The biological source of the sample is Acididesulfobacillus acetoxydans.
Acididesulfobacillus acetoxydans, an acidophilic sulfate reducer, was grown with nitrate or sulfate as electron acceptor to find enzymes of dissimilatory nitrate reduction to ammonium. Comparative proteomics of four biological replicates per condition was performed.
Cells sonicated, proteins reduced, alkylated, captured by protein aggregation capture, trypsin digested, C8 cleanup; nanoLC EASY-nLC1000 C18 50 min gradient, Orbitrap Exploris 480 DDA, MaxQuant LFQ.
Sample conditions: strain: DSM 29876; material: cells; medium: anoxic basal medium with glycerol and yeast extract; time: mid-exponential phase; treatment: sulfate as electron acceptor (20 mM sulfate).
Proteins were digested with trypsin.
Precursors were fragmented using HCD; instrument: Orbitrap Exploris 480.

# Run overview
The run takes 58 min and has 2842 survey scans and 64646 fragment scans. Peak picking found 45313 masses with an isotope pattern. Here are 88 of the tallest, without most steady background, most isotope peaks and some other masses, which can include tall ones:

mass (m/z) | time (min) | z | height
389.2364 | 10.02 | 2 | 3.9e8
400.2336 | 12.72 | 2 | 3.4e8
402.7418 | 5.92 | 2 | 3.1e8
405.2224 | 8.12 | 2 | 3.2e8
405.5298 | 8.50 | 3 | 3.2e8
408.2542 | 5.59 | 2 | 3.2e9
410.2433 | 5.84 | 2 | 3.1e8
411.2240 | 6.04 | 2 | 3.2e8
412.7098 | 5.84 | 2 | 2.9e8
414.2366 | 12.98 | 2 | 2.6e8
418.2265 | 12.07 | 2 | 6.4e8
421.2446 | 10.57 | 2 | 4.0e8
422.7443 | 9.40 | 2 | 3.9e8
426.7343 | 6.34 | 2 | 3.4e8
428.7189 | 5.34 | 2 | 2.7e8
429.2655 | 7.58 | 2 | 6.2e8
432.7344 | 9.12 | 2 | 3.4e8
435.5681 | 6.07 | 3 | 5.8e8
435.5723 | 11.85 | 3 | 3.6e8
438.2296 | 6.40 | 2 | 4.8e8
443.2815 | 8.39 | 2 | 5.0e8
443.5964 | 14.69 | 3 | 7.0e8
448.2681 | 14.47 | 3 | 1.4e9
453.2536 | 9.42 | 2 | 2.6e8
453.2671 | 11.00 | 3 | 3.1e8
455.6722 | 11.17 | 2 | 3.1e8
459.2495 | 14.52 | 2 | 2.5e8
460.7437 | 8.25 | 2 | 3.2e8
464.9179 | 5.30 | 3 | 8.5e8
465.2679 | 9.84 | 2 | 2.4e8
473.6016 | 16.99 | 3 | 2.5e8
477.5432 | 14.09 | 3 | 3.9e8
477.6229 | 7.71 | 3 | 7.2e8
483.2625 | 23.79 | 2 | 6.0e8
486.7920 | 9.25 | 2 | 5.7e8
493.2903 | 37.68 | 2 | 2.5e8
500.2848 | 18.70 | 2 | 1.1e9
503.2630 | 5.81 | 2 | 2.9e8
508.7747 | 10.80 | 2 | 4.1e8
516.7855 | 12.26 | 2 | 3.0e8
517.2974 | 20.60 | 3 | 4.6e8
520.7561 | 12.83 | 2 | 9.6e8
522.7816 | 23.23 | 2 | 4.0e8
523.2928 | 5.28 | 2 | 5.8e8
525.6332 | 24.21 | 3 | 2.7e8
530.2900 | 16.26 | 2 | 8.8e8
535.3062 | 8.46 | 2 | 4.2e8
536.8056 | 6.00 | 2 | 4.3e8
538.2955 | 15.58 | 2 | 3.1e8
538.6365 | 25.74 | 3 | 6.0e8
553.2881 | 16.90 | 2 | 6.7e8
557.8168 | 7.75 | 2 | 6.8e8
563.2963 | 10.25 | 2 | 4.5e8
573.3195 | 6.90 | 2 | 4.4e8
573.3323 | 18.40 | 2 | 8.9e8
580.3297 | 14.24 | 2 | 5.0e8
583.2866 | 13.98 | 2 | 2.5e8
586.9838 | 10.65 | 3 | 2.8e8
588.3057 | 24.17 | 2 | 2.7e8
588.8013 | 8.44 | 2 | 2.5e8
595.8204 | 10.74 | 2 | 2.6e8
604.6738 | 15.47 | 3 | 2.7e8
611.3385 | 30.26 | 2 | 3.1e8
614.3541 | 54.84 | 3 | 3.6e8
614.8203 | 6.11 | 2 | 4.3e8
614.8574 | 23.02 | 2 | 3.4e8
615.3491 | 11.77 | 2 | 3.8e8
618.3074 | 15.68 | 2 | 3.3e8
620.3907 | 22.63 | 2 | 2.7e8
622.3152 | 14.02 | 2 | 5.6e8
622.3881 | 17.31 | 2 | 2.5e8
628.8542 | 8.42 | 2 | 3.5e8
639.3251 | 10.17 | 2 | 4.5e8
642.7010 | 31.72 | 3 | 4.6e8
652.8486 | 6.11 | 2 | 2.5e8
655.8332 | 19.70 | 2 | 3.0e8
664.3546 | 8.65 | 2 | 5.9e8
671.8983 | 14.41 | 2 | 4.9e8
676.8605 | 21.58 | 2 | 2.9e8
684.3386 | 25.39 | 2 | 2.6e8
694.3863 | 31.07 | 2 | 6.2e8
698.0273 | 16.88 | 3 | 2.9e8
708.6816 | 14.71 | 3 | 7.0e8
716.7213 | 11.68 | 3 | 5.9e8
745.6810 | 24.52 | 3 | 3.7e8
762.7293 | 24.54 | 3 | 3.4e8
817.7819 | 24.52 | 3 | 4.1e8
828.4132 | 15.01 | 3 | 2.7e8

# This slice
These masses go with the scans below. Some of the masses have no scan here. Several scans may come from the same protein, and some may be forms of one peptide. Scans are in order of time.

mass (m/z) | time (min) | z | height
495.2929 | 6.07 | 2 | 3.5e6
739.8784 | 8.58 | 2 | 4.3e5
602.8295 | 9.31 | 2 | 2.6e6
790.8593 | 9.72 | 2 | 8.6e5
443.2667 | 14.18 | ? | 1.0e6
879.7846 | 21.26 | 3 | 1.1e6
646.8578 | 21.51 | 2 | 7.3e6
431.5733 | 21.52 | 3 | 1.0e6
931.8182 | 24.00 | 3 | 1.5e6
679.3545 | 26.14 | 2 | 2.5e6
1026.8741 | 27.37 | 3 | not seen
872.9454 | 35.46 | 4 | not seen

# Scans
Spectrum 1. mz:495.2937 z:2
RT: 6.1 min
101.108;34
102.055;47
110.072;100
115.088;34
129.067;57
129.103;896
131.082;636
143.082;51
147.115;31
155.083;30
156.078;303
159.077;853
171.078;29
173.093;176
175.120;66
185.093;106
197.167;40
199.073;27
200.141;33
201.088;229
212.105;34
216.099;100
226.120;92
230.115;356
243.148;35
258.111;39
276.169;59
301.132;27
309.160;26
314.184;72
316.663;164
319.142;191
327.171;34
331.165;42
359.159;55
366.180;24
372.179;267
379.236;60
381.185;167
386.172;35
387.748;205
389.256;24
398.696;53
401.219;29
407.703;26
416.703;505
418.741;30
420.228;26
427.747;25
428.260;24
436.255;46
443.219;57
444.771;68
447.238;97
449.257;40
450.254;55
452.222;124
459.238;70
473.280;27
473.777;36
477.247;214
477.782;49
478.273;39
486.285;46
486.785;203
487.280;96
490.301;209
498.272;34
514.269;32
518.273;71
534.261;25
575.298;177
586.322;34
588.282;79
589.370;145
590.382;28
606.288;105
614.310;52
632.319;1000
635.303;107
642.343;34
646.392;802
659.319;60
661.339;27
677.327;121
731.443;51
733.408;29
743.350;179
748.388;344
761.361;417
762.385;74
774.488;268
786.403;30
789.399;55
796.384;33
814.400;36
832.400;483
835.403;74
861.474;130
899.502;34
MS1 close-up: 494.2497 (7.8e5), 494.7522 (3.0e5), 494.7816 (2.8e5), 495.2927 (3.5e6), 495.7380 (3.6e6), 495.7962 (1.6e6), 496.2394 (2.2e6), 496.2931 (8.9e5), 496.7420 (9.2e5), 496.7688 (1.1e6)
Annotated peaks:
y6 646.392
y7 774.488
y4 490.301
y7²⁺ 387.748
precursor-NH3²⁺ 486.785
y5 589.370
b2 216.099
y8²⁺ 444.771
y1 175.120
y7-NH3²⁺ 379.236
y2 276.169
precursor-H2O²⁺ 486.285
y8-NH3²⁺ 436.255
imm K 101.108
b3-NH3 327.171
b4 401.219
b2-NH3 199.073
y3 389.256
Call: TNKGVTLTR 0.99
Source protein: HTH-type transcriptional regulator CysL (DEACI_0679, A0A8S0X3E7)

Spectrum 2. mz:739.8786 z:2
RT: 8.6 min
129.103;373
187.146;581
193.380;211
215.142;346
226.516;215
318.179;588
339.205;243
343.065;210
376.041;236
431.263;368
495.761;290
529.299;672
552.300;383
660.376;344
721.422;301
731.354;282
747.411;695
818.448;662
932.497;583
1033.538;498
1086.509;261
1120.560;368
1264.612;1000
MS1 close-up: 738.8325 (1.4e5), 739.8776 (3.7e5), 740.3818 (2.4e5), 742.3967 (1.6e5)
Annotated peaks:
y14 1264.612
y8 747.411
y9 818.448
y3 318.179
y10 932.497
a2 187.146
y11 1033.538
y1-H2O 129.103
y4 431.263
y12 1120.560
b2 215.142
y7 660.376
precursor-NH3²⁺ 731.354
Call: LTGSSTNASGTALGNK 0.99
Source protein: Spore cortex-lytic enzyme (DEACI_0390, A0A8S0VVL5)

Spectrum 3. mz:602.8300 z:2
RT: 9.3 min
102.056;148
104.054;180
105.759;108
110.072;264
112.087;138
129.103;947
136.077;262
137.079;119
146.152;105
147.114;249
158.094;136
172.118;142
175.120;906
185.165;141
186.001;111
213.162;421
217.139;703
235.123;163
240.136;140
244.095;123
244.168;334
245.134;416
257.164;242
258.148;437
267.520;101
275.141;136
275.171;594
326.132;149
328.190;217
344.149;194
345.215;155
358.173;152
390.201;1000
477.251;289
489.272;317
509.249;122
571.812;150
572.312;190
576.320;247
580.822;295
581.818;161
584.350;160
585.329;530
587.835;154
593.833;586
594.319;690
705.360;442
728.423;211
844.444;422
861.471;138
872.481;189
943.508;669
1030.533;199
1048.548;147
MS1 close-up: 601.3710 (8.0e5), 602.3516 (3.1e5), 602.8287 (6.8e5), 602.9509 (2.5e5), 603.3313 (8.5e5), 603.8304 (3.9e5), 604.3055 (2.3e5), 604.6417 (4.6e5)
Annotated peaks:
y1 175.120
a2 217.139
precursor-NH3²⁺ 594.319
y9-NH3 943.508
precursor-H2O²⁺ 593.833
y7 705.360
y8-NH3 844.444
b2 245.134
y5 477.251
y6 576.320
b6 728.423
b10 1030.533
b8 872.481
imm M 104.054
imm E 102.056
imm R-NH3 112.087
y8 861.471
y1-NH3 158.094
Call: MIVREVGSGTR 0.99
Source protein: HTH-type transcriptional regulator CysL (DEACI_0679, A0A8S0X3E7)

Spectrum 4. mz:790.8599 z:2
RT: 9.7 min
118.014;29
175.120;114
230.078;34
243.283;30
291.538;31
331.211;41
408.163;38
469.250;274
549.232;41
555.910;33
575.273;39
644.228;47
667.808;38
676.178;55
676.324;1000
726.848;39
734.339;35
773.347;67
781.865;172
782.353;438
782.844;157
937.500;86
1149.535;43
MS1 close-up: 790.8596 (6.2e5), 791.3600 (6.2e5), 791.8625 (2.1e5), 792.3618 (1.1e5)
Annotated peaks:
y12²⁺ 676.324
precursor-NH3²⁺ 782.353
y8²⁺ 469.250
precursor-H2O²⁺ 781.865
y1 175.120
y8 937.500
b6 644.228
y10-NH3 1149.535
y3 331.211
y10-NH3²⁺ 575.273
y12-NH3²⁺ 667.808
b2 230.078
Call: NDGQNDESSFRGVR 0.90
Source protein: Mannose-1-phosphate guanylyltransferase (DEACI_0186, A0A8S0X2X1)

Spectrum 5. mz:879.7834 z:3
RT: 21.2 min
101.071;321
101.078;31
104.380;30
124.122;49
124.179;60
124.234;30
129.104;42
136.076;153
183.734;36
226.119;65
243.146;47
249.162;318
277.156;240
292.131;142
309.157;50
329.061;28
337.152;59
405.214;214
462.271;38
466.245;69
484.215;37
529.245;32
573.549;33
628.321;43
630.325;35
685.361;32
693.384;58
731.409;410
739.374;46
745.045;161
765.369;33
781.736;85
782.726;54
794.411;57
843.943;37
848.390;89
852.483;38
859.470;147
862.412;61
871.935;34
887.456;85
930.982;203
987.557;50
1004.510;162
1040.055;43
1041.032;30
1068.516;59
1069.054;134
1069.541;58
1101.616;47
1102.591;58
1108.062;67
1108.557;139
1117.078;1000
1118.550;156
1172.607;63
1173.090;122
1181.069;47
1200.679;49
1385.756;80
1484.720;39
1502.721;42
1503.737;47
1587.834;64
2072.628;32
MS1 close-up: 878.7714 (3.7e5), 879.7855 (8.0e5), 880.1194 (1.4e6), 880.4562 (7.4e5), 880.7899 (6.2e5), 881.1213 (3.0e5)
Annotated peaks:
y22²⁺ 1117.078
y7 731.409
imm Q 101.071
a2 249.162
b2 277.156
b3 405.214
y18²⁺ 930.982
y19²⁺ 1004.510
y22³⁺ 745.045
imm Y 136.076
y8 859.470
internal-YQ 292.131
y22-NH3²⁺ 1108.557
y17²⁺ 887.456
y13 1385.756
y22-H2O²⁺ 1108.062
internal-QP 226.119
y15 1587.834
y23-NH3²⁺ 1172.607
y13²⁺ 693.384
y15²⁺ 794.411
y9 987.557
y11 1200.679
internal-NK 243.146
y10 1101.616
y4 462.271
y16²⁺ 843.943
b6 630.325
Call: IYQPGAFSSVSDGQVNKQPTASSIR 0.99
Source protein: Spore cortex-lytic enzyme (DEACI_0390, A0A8S0VVL5)

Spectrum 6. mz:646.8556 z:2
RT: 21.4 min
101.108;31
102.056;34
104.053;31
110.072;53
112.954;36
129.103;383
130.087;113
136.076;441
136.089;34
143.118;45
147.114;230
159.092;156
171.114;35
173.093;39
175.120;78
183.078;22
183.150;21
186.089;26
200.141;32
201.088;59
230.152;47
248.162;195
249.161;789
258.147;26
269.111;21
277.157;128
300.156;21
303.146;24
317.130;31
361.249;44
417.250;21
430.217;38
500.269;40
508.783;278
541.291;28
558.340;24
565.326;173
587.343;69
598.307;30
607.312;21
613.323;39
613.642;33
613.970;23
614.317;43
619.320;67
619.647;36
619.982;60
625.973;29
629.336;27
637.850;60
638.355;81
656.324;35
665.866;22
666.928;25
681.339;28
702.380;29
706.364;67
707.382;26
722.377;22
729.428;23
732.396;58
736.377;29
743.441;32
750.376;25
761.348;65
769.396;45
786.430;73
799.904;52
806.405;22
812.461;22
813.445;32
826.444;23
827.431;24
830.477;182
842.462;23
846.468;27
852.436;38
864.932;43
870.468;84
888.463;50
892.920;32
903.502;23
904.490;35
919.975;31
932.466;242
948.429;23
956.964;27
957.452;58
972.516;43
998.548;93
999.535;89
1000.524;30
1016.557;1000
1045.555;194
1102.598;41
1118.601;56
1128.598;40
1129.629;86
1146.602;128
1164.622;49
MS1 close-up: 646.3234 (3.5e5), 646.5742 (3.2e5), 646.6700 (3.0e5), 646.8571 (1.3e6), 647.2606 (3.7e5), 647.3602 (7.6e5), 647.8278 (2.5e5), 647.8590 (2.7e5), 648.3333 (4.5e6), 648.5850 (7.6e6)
Annotated peaks:
y8 1016.557
a2 249.161
imm Y 136.076
y1-H2O 129.103
y8²⁺ 508.783
b7 932.466
y1 147.114
y2 248.162
b8 1045.555
y7 830.477
y9²⁺ 565.326
imm W 159.092
b9 1146.602
b2 277.157
y1-NH3 130.087
y8-H2O 998.548
y8-NH3 999.535
y9 1129.629
precursor-H2O²⁺ isotope 638.355
y5 587.343
b5 706.364
precursor-H2O²⁺ 637.850
a9 1118.601
y2-H2O 230.152
y3 361.249
b9-H2O 1128.598
y8-NH3²⁺ 500.269
imm E 102.056
y7-NH3 813.445
y6 743.441
imm K 101.108
y7-H2O 812.461
Call: YIWSRPEITK 0.99
Source protein: Spore cortex-lytic enzyme (DEACI_0390, A0A8S0VVL5)

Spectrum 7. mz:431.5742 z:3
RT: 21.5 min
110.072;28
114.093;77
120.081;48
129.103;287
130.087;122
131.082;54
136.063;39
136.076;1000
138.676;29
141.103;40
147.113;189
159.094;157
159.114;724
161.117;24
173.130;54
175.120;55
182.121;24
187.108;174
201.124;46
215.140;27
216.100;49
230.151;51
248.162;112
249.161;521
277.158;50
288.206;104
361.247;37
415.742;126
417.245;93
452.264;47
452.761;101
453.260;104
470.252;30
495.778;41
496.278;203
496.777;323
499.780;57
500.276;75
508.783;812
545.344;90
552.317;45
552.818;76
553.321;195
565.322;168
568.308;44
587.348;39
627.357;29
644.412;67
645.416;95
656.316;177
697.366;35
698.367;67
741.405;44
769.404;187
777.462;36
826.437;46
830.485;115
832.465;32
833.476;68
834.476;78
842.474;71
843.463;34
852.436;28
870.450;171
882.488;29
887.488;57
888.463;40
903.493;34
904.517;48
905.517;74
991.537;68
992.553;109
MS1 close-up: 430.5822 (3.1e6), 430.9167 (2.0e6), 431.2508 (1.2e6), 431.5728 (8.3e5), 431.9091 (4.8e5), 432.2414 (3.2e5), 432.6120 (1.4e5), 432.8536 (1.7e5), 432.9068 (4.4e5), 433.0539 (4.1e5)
Same neutral mass as scan 6, at another charge and at about the same time. The peaks in common include that scan's b2, y1, y2, y3, y5, y7, y8²⁺ and y9²⁺.
Annotated peaks:
imm Y 136.076
y8²⁺ 508.783
a2 249.161
y1-H2O 129.103
y1 147.113
y9²⁺ 565.322
imm W 159.094
y7²⁺ 415.742
y1-NH3 130.087
y7 830.485
y2 248.162
y8-NH3²⁺ 500.276
y8-H2O²⁺ 499.780
y2-H2O 230.151
b2 277.158
y5 587.348
y3 361.247
internal-IT 215.140
Call: YIWSRPEITK 0.99
Source protein: Spore cortex-lytic enzyme (DEACI_0390, A0A8S0VVL5)

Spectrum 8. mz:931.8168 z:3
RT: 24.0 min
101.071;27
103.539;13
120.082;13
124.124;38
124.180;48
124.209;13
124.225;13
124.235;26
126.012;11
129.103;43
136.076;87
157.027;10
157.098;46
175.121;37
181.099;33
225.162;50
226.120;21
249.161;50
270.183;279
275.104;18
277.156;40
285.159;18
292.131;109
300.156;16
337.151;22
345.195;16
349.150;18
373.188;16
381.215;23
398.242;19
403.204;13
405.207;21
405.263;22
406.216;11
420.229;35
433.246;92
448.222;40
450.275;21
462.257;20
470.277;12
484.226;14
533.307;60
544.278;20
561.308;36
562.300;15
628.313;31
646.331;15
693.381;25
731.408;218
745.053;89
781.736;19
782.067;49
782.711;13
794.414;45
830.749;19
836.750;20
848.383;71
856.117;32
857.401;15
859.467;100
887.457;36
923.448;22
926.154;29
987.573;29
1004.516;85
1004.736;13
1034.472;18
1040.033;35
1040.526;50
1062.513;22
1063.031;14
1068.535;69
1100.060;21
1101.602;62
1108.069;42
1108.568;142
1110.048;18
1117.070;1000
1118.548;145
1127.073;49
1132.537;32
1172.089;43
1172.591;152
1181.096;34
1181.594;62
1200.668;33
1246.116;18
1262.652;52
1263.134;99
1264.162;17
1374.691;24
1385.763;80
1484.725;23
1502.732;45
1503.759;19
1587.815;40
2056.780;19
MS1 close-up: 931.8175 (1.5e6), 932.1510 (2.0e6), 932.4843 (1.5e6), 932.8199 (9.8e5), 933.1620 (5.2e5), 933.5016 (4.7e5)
Relative to scan 5, the neutral mass is about 156.10 Da heavier. The peaks in common include that scan's y11, y13, y13²⁺, y15, y15²⁺, y17²⁺, y19²⁺ and y22²⁺. Shifted by that mass: scan 5's b2 to 433.246 (b4 here), b3 to 561.308 (b5 here).
Annotated peaks:
y22²⁺ 1117.070
b3 270.183
y7 731.408
y23-NH3²⁺ 1172.591
y22-NH3²⁺ 1108.568
internal-YQ 292.131
y8 859.467
b4 433.246
imm Y 136.076
y19²⁺ 1004.516
y13 1385.763
y21²⁺ 1068.535
y23²⁺ isotope 1181.594
y10 1101.602
y5 533.307
internal-IY-CO 249.161
y20²⁺ isotope 1040.526
b2 157.098
y15²⁺ 794.414
a2 129.103
y23-H2O²⁺ 1172.089
y22-H2O²⁺ 1108.069
y15 1587.815
internal-IY 277.156
y1 175.121
y17²⁺ 887.457
b5 561.308
y20²⁺ 1040.033
y23²⁺ 1181.096
y11 1200.668
y9 987.573
precursor-NH3³⁺ 926.154
imm Q 101.071
y13²⁺ 693.381
internal-QP 226.120
b5-NH3 544.278
internal-GQV 285.159
internal-PGAF 373.188
imm F 120.082
internal-QVNK 470.277
Call: GVIYQPGAFSSVSDGQVNKQPTASSIR 0.99
Source protein: Spore cortex-lytic enzyme (DEACI_0390, A0A8S0VVL5)

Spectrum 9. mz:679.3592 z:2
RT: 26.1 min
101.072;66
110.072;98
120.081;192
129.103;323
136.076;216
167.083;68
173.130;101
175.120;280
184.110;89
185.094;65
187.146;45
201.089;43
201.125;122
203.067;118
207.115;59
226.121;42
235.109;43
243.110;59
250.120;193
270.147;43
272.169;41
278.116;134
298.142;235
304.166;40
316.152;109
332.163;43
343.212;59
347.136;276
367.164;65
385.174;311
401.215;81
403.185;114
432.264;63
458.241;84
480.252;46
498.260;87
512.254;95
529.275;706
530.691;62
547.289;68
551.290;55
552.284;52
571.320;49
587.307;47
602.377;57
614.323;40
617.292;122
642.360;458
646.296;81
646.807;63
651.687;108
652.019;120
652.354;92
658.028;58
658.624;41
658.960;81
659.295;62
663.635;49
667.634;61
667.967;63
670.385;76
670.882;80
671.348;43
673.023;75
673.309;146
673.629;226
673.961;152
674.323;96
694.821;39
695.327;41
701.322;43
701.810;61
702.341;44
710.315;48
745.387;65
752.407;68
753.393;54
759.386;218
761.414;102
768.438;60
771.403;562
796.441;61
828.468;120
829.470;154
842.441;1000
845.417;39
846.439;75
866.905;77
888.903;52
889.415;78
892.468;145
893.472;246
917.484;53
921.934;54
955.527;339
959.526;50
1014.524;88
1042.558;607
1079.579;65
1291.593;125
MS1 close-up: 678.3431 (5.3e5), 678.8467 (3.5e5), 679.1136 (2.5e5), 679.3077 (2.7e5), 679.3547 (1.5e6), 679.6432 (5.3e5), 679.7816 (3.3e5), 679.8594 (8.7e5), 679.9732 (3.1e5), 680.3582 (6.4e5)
Annotated peaks:
y7 842.441
y4 529.275
y9 1042.558
y6 771.403
y5 642.360
y8 955.527
b4-H2O 385.174
y1 175.120
b3-H2O 298.142
internal-SI 201.125
b2 203.067
b4 403.185
b3 316.152
internal-SI-CO 173.130
y4-NH3 512.254
b5-H2O 498.260
imm Q 101.072
y6-H2O 753.393
b6 587.307
internal-AE 201.089
internal-PQ 226.121
y2 304.166
Call: DSISLAELPQER 0.99
Source protein: HTH-type transcriptional regulator CysL (DEACI_0679, A0A8S0X3E7)
Apparently also in the isolation window: TRIHDTEHWDPPATGAGIGMIDAPR (4+), giving y3 343.212, y4 458.241, y5 571.320, y7 759.386, b10 1291.593

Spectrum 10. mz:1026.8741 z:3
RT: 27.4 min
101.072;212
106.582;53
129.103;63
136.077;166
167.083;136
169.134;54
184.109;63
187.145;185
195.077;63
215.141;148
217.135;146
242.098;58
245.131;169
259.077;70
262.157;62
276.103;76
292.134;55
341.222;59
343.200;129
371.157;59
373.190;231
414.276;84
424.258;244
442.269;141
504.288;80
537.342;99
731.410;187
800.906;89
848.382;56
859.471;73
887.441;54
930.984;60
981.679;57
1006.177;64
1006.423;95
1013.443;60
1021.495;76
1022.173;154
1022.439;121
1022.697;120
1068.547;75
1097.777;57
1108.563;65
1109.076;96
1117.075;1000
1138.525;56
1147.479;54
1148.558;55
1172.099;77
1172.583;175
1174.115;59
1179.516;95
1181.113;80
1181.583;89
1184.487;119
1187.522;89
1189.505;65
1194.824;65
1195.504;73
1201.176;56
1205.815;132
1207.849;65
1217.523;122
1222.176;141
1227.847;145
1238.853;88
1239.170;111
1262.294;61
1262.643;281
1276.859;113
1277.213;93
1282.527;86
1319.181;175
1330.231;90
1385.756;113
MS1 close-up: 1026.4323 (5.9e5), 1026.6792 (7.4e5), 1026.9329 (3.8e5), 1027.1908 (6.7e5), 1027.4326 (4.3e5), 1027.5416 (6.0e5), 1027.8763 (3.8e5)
Compared with scan 8, this peptide measures about 285.17 Da heavier. The peaks in common include that scan's y7, y8, y13, y21²⁺, y22²⁺ and y23²⁺. Shifted by that mass: that scan's b2 to 442.269 (b5 here).
Annotated peaks:
y22²⁺ 1117.075
y24²⁺ 1262.643
b5-H2O 424.258
internal-PGAF 373.190
imm Q 101.072
y7 731.410
a2 187.145
y23-NH3²⁺ 1172.583
y25²⁺ 1319.181
imm Y 136.077
b2 215.141
b5 442.269
b4 343.200
y13 1385.756
b6-H2O 537.342
a5 414.276
y23²⁺ 1181.113
internal-VIYQ 504.288
y23-H2O²⁺ 1172.099
y21²⁺ 1068.547
y8 859.471
y22-NH3²⁺ 1108.563
y18²⁺ 930.984
internal-IAGV 341.222
internal-YQ 292.134
Call: TIAGVIYQPGAFSSVSDGQVNKQPTASSIR 0.90
Source protein: Spore cortex-lytic enzyme (DEACI_0390, A0A8S0VVL5)

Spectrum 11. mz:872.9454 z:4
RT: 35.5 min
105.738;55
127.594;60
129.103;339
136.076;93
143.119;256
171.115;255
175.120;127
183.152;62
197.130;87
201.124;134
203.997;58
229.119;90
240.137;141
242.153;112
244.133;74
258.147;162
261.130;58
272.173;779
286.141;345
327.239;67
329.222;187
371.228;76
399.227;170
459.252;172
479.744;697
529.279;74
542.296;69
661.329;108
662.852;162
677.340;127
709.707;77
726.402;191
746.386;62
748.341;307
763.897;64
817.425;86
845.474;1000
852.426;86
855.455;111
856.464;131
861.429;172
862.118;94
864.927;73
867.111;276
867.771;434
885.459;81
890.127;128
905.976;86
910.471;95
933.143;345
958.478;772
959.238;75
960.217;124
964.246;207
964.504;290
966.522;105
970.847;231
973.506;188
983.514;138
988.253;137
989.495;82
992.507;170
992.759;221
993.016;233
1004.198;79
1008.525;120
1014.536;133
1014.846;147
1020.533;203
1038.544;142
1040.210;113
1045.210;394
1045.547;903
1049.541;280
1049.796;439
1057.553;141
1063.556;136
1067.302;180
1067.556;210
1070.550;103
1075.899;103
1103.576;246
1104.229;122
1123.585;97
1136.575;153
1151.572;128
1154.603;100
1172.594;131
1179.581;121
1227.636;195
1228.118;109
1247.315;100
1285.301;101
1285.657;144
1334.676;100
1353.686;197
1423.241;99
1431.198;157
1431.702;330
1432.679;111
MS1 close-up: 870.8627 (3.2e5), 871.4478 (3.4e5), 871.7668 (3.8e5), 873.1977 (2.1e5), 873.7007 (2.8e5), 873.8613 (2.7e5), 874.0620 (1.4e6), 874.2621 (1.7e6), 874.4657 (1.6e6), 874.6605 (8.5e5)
Annotated peaks: none
Call: no reliable match
Part of the spectrum fits: VADLIDANAEKLAMIETLDNGKPIRETTGIDVPLSSDHFR (5+), giving b2 171.115, y1 175.120, b3 286.141, b4 399.227, y6 748.341, y8 958.478, y11 1285.657

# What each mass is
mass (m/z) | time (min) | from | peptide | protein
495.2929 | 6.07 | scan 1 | TNKGVTLTR | HTH-type transcriptional regulator CysL (A0A8S0X3E7)
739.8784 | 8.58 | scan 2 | LTGSSTNASGTALGNK | Spore cortex-lytic enzyme (A0A8S0VVL5)
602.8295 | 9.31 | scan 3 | MIVREVGSGTR | HTH-type transcriptional regulator CysL (A0A8S0X3E7)
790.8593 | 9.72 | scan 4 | NDGQNDESSFRGVR | Mannose-1-phosphate guanylyltransferase (A0A8S0X2X1)
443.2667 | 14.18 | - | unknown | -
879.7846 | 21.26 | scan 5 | IYQPGAFSSVSDGQVNKQPTASSIR | Spore cortex-lytic enzyme (A0A8S0VVL5)
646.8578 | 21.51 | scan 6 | YIWSRPEITK | Spore cortex-lytic enzyme (A0A8S0VVL5)
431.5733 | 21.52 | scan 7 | YIWSRPEITK | Spore cortex-lytic enzyme (A0A8S0VVL5)
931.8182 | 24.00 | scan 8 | GVIYQPGAFSSVSDGQVNKQPTASSIR | Spore cortex-lytic enzyme (A0A8S0VVL5)
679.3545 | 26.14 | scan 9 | DSISLAELPQER | HTH-type transcriptional regulator CysL (A0A8S0X3E7)
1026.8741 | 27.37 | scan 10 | TIAGVIYQPGAFSSVSDGQVNKQPTASSIR | Spore cortex-lytic enzyme (A0A8S0VVL5)
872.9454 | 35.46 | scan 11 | unknown | -

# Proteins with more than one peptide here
- Scans 1, 3 and 9: 3 peptides of HTH-type transcriptional regulator CysL (DEACI_0679, A0A8S0X3E7). These scans cover residues 51-59 and 180-202 of its 318 residues.
- Scans 2, 5, 6, 7, 8 and 10: 5 peptides of Spore cortex-lytic enzyme (DEACI_0390, A0A8S0VVL5). These scans cover residues 96-111, 153-182 and 210-219 of its 227 residues.